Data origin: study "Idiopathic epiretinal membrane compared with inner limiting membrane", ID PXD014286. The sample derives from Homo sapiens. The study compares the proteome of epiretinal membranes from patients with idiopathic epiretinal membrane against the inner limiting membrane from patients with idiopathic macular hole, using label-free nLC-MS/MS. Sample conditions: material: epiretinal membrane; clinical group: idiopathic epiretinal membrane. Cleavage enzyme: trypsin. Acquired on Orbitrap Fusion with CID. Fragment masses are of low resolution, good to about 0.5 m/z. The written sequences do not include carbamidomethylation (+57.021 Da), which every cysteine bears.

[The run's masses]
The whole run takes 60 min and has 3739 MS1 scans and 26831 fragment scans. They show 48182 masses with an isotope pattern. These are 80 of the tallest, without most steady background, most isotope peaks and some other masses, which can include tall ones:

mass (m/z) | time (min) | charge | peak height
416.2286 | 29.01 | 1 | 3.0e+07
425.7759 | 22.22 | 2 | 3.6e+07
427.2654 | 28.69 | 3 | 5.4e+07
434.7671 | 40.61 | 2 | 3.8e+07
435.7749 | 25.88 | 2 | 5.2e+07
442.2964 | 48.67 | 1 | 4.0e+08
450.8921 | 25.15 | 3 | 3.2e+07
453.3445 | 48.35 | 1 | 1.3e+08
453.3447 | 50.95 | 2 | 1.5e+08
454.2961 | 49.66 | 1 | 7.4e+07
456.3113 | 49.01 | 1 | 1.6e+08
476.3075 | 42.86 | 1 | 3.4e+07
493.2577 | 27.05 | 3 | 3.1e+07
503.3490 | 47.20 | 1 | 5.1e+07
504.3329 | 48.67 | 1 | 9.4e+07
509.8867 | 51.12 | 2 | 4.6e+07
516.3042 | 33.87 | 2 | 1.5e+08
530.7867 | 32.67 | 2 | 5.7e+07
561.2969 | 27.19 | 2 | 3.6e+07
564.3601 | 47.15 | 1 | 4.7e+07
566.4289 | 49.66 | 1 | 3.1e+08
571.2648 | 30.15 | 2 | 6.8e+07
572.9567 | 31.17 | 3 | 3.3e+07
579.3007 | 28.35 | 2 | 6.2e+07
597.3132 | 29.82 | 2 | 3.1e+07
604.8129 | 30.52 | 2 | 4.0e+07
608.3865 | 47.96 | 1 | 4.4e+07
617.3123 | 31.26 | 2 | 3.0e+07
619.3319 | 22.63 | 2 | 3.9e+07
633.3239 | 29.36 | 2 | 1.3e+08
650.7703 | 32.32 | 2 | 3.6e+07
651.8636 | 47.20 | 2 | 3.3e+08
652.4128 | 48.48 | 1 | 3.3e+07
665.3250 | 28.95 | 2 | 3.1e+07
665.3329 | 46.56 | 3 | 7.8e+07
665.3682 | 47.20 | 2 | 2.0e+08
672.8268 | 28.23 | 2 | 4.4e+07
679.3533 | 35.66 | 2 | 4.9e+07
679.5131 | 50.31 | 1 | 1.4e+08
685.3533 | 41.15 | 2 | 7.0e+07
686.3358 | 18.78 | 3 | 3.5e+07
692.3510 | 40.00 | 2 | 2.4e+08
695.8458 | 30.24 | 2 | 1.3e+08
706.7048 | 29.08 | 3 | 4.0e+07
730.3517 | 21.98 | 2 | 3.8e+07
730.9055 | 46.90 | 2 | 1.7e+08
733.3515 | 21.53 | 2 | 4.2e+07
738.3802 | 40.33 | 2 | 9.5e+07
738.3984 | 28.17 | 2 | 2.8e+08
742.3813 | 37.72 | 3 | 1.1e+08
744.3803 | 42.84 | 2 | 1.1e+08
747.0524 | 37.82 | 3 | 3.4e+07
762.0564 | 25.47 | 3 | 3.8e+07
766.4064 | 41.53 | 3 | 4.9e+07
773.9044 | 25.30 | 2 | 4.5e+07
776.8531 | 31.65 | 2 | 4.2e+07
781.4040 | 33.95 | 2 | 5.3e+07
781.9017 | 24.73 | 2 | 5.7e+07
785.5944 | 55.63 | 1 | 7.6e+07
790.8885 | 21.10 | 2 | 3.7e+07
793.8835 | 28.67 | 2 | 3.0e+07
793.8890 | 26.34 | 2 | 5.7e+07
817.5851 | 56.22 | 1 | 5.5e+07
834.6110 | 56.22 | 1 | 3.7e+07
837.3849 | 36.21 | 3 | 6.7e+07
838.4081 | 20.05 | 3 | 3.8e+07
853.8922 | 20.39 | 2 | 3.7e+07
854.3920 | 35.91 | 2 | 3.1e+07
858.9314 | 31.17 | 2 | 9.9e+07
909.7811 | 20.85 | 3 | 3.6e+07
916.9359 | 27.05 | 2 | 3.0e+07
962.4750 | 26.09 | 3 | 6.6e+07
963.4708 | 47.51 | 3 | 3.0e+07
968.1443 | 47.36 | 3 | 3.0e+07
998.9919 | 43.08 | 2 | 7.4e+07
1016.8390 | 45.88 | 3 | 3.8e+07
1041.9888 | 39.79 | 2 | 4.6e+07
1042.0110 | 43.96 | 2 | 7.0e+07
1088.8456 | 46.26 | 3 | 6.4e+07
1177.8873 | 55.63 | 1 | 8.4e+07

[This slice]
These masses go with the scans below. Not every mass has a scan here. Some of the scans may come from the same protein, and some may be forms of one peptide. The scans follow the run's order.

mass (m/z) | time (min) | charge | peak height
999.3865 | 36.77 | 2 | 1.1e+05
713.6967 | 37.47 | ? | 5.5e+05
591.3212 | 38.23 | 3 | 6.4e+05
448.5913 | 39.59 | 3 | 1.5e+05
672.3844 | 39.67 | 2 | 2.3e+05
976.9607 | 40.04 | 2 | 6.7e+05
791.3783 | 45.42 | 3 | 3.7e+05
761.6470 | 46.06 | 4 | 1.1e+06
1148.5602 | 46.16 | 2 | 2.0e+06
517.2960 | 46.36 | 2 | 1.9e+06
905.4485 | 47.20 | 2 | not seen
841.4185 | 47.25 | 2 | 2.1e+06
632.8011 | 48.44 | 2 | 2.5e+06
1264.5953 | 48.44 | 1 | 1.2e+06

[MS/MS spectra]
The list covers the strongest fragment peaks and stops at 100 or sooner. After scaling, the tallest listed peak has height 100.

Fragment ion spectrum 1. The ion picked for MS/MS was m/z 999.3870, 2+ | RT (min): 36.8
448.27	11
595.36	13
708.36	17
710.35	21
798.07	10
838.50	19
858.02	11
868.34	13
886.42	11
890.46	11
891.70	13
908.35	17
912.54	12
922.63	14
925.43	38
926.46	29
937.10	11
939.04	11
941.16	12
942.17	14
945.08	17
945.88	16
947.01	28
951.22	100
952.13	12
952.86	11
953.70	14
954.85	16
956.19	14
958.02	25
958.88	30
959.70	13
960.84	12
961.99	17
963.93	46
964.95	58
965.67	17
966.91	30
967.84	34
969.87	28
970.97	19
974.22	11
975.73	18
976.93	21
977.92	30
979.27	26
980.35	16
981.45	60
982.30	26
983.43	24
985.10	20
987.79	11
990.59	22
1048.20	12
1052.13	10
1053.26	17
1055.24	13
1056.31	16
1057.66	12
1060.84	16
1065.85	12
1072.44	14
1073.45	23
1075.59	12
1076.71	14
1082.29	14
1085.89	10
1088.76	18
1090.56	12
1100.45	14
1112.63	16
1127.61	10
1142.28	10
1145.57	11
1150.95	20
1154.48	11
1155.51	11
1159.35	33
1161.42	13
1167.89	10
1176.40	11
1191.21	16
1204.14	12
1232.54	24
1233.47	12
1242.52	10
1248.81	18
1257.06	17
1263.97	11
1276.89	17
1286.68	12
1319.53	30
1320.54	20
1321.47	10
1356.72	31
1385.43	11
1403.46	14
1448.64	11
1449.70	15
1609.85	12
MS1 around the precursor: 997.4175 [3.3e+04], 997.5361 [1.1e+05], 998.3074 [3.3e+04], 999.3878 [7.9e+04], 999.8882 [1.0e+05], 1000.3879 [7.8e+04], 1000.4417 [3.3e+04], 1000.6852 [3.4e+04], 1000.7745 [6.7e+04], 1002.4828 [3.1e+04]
Explained peaks:
* 448.27 = y3
* 595.36 = y4
* 710.35 = y5
* 838.50 = y6
* 925.43 = y7
* 1072.44 = y8
* 1232.54 = y9
* 1319.53 = y10
* 1448.64 = y11
* 1073.45 = b9
* 1403.46 = b12
* 1385.43 = b12-H2O
* 908.35 = b8-H2O or y7-NH3
* 990.59 = parent-H2O++
* 926.46 = y7 M+1
* 1233.47 = y9 M+1
* 1320.54 = y10 M+1
Proposed peptide: CGATCESCFSQDFCIR (highly likely, 90%)
From: R-spondin-4 (RSPO4, Q2I0M5)

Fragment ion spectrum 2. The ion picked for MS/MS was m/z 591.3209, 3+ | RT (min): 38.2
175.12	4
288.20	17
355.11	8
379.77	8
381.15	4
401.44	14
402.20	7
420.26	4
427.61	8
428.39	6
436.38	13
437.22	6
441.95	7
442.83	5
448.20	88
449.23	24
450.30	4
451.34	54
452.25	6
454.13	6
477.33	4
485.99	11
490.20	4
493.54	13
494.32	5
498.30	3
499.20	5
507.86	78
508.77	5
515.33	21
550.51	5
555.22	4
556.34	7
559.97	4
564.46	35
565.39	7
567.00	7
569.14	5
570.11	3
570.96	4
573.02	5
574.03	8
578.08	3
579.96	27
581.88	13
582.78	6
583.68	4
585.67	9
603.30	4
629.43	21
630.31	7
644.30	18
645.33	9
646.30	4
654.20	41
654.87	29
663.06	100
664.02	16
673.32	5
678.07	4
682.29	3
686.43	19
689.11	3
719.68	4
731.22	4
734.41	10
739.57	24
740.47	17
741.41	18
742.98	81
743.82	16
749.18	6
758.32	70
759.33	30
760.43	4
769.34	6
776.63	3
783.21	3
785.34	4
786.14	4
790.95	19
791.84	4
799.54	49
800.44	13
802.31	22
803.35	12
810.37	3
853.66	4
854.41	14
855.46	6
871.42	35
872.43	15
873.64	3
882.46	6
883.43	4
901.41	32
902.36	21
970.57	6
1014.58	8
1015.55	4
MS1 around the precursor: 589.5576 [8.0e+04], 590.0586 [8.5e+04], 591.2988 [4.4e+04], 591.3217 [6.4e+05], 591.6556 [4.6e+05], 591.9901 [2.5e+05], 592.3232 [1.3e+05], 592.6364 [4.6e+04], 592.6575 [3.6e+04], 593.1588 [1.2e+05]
Explained peaks:
* 175.12 = y1
* 758.32 = y6
* 379.77 = y6++
* 871.42 = y7
* 436.38 = y7++
* 515.33 = y9++
* 901.41 = b9
* 451.34 = b9++
* 1014.58 = b10
* 507.86 = b10++
* 686.43 = b13++
* 799.54 = b15++
* 741.41 = y6-NH3
* 854.41 = y7-NH3
* 564.46 = y10++ or b11++
* 644.30 = y5 or b6
* 759.33 = y6 M+1
* 855.46 = y7-NH3 M+1
* 872.43 = y7 M+1
* 902.36 = b9 M+1
* 1015.55 = b10 M+1
Proposed peptide: LNNSKSVASLNRSPER (more likely than not, 80%) / none of these (less likely, 20%)
From: Tyrosine-protein phosphatase non-receptor type 13 (PTPN13, Q12923), if the peptide is right

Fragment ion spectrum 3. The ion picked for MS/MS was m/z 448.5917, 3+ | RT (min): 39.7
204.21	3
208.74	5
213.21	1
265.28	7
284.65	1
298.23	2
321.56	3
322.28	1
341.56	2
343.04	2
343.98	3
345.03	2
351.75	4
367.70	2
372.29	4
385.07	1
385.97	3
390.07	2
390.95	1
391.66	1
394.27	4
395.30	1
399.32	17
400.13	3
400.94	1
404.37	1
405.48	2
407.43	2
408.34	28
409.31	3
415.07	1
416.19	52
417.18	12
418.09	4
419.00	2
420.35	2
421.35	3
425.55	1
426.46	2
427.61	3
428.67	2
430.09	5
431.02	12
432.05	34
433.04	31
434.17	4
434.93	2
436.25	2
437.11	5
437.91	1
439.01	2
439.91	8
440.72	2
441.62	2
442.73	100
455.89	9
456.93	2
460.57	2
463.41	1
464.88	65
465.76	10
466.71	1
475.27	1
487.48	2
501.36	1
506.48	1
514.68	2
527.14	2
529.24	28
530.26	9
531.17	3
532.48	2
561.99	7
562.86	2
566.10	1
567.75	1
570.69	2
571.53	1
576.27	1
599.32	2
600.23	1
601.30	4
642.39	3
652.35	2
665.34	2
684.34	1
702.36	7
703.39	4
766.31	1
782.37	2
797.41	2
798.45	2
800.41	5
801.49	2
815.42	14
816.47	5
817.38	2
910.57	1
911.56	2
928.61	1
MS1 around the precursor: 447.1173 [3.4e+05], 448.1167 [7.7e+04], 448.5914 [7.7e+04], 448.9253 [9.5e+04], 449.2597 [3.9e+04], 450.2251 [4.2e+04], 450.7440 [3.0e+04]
Explained peaks:
* 204.21 = y2
* 416.19 = y4
* 529.24 = y5
* 642.39 = y6
* 372.29 = y7++
* 601.30 = b5
* 702.36 = b6
* 351.75 = b6++
* 815.42 = b7
* 408.34 = b7++
* 464.88 = b8++
* 455.89 = b8-H2O++
* 399.32 = b7-H2O++ or y4-NH3
* 442.73 = parent-H2O+++
* 417.18 = y4 M+1
* 530.26 = y5 M+1
* 703.39 = b6 M+1
* 816.47 = b7 M+1
Proposed peptide: KFPLDTLIPDGK (almost certain, 99%)
From: Vascular endothelial growth factor receptor 1 (FLT1, P17948)

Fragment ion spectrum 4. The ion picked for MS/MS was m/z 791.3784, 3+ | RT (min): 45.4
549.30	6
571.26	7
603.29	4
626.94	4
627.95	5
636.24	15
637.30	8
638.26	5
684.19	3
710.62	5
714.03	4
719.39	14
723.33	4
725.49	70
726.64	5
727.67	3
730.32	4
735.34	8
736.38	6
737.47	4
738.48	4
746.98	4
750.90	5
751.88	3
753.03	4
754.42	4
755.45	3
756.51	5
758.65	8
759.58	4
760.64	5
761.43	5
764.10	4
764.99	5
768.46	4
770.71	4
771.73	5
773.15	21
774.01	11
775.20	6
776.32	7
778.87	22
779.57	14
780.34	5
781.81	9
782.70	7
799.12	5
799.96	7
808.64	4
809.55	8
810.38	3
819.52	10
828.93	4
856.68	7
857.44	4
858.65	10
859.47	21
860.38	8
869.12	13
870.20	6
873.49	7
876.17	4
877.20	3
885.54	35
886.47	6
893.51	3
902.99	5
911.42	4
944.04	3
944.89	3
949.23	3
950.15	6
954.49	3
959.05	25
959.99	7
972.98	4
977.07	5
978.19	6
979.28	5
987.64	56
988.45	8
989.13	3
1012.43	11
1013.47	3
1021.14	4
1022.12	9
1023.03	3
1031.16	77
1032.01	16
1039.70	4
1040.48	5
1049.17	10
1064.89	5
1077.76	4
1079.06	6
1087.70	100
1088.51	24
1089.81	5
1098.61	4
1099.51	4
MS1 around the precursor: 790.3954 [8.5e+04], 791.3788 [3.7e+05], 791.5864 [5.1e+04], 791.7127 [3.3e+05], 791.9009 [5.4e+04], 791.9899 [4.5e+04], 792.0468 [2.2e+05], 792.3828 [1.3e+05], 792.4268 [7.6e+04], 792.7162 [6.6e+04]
Explained peaks: none
Proposed peptide: none found

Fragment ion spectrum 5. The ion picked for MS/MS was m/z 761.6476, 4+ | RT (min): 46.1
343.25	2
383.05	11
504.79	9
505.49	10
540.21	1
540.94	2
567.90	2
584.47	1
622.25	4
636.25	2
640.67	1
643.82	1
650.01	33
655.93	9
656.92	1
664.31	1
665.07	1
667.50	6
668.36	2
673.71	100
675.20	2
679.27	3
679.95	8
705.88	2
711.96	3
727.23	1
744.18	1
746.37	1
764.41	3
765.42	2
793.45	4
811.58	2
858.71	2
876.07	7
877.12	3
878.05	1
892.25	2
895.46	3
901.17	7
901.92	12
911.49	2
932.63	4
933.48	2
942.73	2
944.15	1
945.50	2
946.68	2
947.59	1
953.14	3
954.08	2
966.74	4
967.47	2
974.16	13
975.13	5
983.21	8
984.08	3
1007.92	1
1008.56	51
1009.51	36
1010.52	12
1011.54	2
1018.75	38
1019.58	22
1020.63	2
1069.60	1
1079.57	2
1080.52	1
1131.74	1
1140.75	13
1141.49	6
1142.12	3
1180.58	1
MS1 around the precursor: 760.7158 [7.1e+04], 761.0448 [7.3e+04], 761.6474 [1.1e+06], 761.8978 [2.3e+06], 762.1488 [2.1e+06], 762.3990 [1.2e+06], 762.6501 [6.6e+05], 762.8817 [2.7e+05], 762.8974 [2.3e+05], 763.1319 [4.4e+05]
Explained peaks:
* 343.25 = y3
* 667.50 = y7
* 764.41 = y8
* 383.05 = y8++
* 1008.56 = y10
* 504.79 = y10++
* 1079.57 = y11
* 876.07 = b17++
* 932.63 = b18++
* 983.21 = b19++
* 655.93 = b19+++
* 1018.75 = b20++
* 1140.75 = b22++
* 974.16 = b19-H2O++
* 668.36 = y7 M+1
* 1009.51 = y10 M+1
* 1080.52 = y11 M+1
Proposed peptide: KGKN[Deamidated]GGPAYEMPAFTAELTAPFPPVGAPVK (more likely than not, 80%) / none of these (less likely, 20%)
From: Collagen alpha-1(VIII) chain (COL8A1, P27658), if the peptide is right

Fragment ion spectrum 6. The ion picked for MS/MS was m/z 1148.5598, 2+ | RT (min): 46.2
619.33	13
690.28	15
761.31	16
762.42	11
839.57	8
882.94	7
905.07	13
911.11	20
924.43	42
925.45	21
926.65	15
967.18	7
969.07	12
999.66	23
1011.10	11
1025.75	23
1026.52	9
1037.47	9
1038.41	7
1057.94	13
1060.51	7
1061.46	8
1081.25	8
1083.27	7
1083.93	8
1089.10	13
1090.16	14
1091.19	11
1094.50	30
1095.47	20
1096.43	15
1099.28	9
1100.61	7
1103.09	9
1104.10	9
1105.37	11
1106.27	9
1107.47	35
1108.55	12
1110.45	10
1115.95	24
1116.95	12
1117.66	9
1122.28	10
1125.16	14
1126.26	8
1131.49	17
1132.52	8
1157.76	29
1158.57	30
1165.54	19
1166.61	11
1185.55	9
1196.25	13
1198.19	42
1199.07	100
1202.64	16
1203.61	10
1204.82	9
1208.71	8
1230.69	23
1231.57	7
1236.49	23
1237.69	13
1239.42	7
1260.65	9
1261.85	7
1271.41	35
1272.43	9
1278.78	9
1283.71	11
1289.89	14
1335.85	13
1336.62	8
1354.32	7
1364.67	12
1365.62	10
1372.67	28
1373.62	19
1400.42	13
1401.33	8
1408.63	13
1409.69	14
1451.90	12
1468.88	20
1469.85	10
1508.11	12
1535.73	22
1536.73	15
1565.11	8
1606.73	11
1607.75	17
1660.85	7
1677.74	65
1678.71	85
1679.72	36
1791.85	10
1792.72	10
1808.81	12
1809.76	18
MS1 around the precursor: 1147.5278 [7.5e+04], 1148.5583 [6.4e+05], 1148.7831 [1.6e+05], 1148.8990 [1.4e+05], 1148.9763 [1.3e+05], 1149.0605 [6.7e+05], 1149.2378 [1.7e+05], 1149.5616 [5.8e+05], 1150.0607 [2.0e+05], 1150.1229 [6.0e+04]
Explained peaks:
* 690.28 = y6
* 761.31 = y7
* 924.43 = y8
* 1037.47 = y9
* 1094.50 = y10
* 1165.54 = y11
* 1236.49 = y12
* 1364.67 = y13
* 1677.74 = y16
* 839.57 = y16++
* 1808.81 = y17
* 905.07 = y17++
* 969.07 = y18++
* 619.33 = b5
* 1060.51 = b9
* 1131.49 = b10
* 1202.64 = b11
* 1372.67 = b13
* 1535.73 = b14
* 1606.73 = b15
* 1791.85 = b17
* 1660.85 = y16-NH3
* 1185.55 = b11-NH3
* 925.45 = y8 M+1
* 1038.41 = y9 M+1
* 1095.47 = y10 M+1
* 1132.52 = b10 M+1
* 1166.61 = y11 M+1
* 1203.61 = b11 M+1
* 1365.62 = y13 M+1
* 1373.62 = b13 M+1
* 1536.73 = b14 M+1
* 1792.72 = b17 M+1
Proposed peptide: VFLQMPSEQAAGLYAGQYVHS (almost certain, 99%)
From: Collagen alpha-1(VIII) chain (COL8A1, P27658)

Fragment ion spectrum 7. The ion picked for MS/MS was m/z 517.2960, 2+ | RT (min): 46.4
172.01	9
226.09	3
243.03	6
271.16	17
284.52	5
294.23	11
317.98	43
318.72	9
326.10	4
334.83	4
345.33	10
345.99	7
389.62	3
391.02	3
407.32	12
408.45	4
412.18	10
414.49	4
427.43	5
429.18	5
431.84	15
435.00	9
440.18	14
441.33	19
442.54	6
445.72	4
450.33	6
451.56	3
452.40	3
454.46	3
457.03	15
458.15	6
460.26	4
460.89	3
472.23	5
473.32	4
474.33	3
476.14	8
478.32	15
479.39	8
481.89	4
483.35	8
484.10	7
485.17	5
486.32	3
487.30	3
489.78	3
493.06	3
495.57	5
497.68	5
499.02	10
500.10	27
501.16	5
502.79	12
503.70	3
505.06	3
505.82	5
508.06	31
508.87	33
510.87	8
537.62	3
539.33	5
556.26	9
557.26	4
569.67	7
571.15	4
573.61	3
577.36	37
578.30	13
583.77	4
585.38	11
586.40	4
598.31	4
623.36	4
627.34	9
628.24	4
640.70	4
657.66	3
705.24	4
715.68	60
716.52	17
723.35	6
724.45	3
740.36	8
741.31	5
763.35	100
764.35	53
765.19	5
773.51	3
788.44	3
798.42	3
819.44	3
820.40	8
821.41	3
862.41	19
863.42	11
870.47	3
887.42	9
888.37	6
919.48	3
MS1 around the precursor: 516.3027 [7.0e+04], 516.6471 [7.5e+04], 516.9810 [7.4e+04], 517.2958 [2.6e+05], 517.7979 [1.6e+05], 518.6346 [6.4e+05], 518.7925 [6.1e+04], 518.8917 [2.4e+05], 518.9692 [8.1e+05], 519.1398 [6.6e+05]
Explained peaks:
* 294.23 = y2
* 407.32 = y3
* 478.32 = y4
* 577.36 = y5
* 763.35 = y6
* 862.41 = y7
* 431.84 = y7++
* 172.01 = b2
* 271.16 = b3
* 556.26 = b5
* 627.34 = b6
* 740.36 = b7
* 887.42 = b8
* 440.18 = b4-NH3
* 539.33 = b5-NH3
* 723.35 = b7-NH3
* 870.47 = b8-NH3
* 508.06 = parent-H2O++
* 408.45 = y3 M+1
* 557.26 = b5 M+1
* 578.30 = y5 M+1
* 628.24 = b6 M+1
* 724.45 = b7-NH3 M+1
* 741.31 = b7 M+1
* 764.35 = y6 M+1
* 863.42 = y7 M+1
* 888.37 = b8 M+1
Proposed peptide: GNVWVALFK (almost certain, 99%)
From: Collagen alpha-1(VIII) chain (COL8A1, P27658)

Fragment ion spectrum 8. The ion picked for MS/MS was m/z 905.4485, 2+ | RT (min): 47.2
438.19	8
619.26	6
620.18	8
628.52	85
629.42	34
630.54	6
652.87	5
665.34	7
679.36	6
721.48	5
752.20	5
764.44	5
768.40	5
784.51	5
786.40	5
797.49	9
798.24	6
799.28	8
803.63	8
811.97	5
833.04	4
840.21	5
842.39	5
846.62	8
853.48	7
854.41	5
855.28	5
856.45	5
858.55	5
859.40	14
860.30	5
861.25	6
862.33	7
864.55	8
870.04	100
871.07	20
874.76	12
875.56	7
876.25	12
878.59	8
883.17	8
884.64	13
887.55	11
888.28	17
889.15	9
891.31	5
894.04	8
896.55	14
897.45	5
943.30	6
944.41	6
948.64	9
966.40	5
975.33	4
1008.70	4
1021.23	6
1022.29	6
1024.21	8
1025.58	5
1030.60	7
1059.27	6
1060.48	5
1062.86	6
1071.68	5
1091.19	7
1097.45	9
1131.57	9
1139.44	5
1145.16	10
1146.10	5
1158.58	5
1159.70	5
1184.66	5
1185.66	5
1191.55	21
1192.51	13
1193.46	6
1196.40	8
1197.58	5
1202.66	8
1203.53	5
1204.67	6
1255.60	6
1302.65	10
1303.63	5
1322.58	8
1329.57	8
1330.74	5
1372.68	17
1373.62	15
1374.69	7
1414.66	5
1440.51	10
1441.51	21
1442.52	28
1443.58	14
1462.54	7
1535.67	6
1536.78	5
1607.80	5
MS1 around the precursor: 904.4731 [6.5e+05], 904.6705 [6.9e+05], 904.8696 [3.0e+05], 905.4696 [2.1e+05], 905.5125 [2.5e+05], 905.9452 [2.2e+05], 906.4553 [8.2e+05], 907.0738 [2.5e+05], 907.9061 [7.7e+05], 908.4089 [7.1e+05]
Relative to scan 6, the neutral mass is about 486.22 Da lighter. Recurring here: scan 6's b5, b10, b11, b13 and b14. Moved by the same mass: that scan's y8 to 438.19 (y4 here), y11 to 679.36 (y7 here), y16 to 1191.55 (y12 here), y17 to 1322.58 (y13 here).
Explained peaks:
* 438.19 = y4
* 679.36 = y7
* 1191.55 = y12
* 1322.58 = y13
* 619.26 = b5
* 803.63 = b7
* 1131.57 = b10
* 1202.66 = b11
* 1372.68 = b13
* 1535.67 = b14
* 786.40 = b7-NH3
* 1184.66 = b11-H2O
* 896.55 = parent-H2O++
* 1192.51 = y12 M+1
* 1203.53 = b11 M+1
* 1373.62 = b13 M+1
* 1536.78 = b14 M+1
Proposed peptide: VFLQMPSEQAAGLYAGQ (highly likely, 90%)
From: Collagen alpha-1(VIII) chain (COL8A1, P27658)

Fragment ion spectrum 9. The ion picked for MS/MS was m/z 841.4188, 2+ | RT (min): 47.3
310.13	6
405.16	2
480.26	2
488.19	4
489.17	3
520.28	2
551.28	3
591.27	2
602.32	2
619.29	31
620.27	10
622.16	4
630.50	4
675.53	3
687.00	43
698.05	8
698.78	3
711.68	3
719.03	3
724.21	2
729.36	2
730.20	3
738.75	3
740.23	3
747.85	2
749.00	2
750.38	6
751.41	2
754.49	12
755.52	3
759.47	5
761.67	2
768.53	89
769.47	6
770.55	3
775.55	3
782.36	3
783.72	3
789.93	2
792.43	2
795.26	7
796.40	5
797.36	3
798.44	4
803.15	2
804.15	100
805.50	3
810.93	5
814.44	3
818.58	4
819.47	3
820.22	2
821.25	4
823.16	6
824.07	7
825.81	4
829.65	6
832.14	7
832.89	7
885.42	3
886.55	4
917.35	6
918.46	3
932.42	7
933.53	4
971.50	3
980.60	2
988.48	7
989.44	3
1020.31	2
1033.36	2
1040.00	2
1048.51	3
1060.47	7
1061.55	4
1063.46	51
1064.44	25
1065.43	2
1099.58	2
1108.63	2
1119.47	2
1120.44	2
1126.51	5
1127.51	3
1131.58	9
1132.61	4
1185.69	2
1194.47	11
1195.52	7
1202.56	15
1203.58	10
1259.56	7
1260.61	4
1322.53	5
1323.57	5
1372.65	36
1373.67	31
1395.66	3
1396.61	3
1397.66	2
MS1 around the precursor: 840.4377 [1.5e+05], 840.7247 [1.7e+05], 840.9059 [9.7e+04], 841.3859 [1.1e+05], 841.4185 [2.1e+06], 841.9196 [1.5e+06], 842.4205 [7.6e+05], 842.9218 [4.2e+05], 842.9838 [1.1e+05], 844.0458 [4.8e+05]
Relative to scan 8, the neutral mass is about 128.06 Da lighter. The peaks in common include that scan's b5, b10, b11 and b13. Shifted by that mass: scan 8's y4 to 310.13 (y3 here), y7 to 551.28 (y6 here), y12 to 1063.46 (y11 here), y13 to 1194.47 (y12 here).
Explained peaks:
* 310.13 = y3
* 480.26 = y5
* 551.28 = y6
* 750.38 = y8
* 1063.46 = y11
* 1194.47 = y12
* 1322.53 = y13
* 488.19 = b4
* 619.29 = b5
* 932.42 = b8
* 1060.47 = b9
* 1131.58 = b10
* 1202.56 = b11
* 1259.56 = b12
* 1372.65 = b13
* 405.16 = y4-H2O
* 602.32 = b5-NH3
* 591.27 = a5
* 620.27 = b5 M+1
* 751.41 = y8 M+1
* 933.53 = b8 M+1
* 1061.55 = b9 M+1
* 1064.44 = y11 M+1
* 1132.61 = b10 M+1
* 1195.52 = y12 M+1
* 1203.58 = b11 M+1
* 1260.61 = b12 M+1
* 1323.57 = y13 M+1
* 1373.67 = b13 M+1
Proposed peptide: VFLQMPSEQAAGLYAG (almost certain, 99%)
From: Collagen alpha-1(VIII) chain (COL8A1, P27658)

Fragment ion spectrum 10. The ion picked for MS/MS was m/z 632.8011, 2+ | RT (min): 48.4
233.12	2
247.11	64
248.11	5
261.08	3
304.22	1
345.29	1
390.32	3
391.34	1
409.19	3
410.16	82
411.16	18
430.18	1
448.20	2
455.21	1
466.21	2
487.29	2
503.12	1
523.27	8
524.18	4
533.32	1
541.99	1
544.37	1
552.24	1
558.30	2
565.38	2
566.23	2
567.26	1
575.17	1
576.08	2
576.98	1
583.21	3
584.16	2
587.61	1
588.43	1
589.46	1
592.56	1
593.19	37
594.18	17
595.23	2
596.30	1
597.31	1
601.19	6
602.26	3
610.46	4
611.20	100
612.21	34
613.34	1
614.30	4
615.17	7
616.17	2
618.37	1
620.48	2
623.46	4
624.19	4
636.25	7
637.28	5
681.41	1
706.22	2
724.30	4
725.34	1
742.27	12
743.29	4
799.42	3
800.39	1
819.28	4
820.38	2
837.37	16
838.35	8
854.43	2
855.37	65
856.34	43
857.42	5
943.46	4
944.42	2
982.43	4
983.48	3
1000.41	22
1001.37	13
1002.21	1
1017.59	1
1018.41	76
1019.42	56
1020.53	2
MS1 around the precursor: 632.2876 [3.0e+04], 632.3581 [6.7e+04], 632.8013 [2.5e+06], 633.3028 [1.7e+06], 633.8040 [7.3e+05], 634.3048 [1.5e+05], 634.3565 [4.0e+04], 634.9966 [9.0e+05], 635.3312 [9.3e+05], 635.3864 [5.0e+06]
Explained peaks:
* 247.11 = y2
* 410.16 = y3
* 523.27 = y4
* 636.25 = y5
* 799.42 = y6
* 856.34 = y7
* 943.46 = y8
* 409.19 = b4
* 466.21 = b5
* 742.27 = b7
* 855.37 = b8
* 1018.41 = b9
* 448.20 = b5-H2O
* 611.20 = b6-H2O
* 724.30 = b7-H2O
* 837.37 = b8-H2O
* 1000.41 = b9-H2O
* 601.19 = a6
* 411.16 = y3 M+1
* 612.21 = b6-H2O M+1
* 725.34 = b7-H2O M+1
* 743.29 = b7 M+1
* 800.39 = y6 M+1
* 857.42 = y7 M+1
* 944.42 = y8 M+1
* 1001.37 = b9-H2O M+1
* 1019.42 = b9 M+1
Proposed peptide: SSFSGYLLYPM (almost certain, 99%)
From: Collagen alpha-1(VIII) chain (COL8A1, P27658)

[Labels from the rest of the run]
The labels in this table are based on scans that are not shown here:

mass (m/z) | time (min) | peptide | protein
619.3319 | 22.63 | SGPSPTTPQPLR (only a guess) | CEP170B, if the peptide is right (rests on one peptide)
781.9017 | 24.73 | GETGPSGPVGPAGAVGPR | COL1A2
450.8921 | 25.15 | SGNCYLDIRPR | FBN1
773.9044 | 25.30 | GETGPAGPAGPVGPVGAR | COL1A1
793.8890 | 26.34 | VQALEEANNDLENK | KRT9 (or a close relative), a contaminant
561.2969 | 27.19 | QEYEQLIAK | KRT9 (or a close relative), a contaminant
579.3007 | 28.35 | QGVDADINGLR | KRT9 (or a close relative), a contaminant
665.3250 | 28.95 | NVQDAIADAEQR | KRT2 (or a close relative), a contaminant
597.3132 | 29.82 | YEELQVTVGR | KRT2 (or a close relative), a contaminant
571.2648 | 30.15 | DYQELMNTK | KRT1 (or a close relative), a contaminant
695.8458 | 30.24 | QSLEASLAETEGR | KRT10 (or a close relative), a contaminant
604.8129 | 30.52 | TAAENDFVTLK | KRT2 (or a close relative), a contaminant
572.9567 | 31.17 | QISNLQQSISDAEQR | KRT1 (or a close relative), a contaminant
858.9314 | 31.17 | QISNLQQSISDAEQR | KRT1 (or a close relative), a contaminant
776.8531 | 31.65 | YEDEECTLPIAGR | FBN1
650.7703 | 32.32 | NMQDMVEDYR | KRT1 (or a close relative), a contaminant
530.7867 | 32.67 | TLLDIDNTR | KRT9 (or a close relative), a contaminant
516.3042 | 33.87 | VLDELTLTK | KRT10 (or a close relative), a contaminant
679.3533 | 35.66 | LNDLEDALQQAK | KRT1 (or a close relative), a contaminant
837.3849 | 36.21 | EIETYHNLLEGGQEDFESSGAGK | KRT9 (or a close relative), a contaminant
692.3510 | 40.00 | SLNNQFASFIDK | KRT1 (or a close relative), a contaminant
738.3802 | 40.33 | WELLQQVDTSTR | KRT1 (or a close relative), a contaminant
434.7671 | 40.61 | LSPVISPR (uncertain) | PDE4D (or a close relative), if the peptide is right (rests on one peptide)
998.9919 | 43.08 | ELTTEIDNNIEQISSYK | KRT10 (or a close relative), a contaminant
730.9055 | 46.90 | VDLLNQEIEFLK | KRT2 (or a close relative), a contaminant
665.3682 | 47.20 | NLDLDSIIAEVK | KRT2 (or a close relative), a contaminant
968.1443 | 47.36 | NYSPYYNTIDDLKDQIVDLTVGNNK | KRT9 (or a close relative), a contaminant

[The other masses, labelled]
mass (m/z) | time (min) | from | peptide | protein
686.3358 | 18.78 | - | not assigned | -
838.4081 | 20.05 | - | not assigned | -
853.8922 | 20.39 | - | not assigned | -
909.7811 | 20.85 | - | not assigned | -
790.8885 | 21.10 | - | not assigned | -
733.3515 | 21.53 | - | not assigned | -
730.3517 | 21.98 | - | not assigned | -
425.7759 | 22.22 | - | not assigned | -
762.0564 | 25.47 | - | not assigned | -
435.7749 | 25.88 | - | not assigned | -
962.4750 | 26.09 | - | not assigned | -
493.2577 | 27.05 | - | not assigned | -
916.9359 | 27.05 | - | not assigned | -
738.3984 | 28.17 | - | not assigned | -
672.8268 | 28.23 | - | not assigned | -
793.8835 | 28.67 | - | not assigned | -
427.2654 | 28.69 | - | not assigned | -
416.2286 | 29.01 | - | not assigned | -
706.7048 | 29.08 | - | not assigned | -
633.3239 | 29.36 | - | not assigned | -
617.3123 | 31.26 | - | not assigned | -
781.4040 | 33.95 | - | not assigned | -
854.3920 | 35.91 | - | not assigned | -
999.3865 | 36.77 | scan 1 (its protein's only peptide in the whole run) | CGATCESCFSQDFCIR | RSPO4 (rests on one peptide)
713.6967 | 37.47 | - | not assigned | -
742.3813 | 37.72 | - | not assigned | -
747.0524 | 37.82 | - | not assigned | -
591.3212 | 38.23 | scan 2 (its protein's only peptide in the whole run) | LNNSKSVASLNRSPER (uncertain) | PTPN13, if the peptide is right (rests on one peptide)
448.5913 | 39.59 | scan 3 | KFPLDTLIPDGK | FLT1
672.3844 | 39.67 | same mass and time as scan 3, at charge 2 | KFPLDTLIPDGK | FLT1
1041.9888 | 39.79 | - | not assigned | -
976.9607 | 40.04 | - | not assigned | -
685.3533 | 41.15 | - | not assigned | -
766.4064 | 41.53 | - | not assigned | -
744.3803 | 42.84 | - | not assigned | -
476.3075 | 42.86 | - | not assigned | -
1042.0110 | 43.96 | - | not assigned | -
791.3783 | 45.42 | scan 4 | not assigned | -
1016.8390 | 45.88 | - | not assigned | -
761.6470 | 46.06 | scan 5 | KGKN[Deamidated]GGPAYEMPAFTAELTAPFPPVGAPVK (uncertain) | COL8A1, if the peptide is right
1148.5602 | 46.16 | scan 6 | VFLQMPSEQAAGLYAGQYVHS | COL8A1
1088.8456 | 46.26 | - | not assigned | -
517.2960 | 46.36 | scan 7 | GNVWVALFK | COL8A1
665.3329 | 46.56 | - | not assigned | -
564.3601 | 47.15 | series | probably an ethoxylated polymer, in a series 44.026 Da apart in neutral mass | -
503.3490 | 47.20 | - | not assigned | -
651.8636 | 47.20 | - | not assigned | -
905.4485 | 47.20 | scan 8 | VFLQMPSEQAAGLYAGQ | COL8A1
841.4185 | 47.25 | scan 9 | VFLQMPSEQAAGLYAG | COL8A1
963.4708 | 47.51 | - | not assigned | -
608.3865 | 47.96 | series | probably an ethoxylated polymer, in a series 44.026 Da apart in neutral mass | -
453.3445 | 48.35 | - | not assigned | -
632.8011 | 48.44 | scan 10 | SSFSGYLLYPM | COL8A1
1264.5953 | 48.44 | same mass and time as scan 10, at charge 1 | SSFSGYLLYPM | COL8A1
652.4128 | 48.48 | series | probably an ethoxylated polymer, in a series 44.026 Da apart in neutral mass | -
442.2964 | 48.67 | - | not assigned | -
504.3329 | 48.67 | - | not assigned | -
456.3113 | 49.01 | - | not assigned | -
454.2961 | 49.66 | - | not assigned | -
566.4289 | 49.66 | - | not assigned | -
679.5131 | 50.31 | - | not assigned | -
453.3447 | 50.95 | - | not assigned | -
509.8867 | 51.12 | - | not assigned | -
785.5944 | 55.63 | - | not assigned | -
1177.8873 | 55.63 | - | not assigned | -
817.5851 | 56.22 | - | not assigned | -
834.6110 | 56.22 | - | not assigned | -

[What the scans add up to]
- Scans 6, 7, 8, 9 and 10: 5 peptides of Collagen alpha-1(VIII) chain (COL8A1, P27658). These scans cover residues 672-680 and 714-744 of its 744 residues. Scan 5 may belong here too.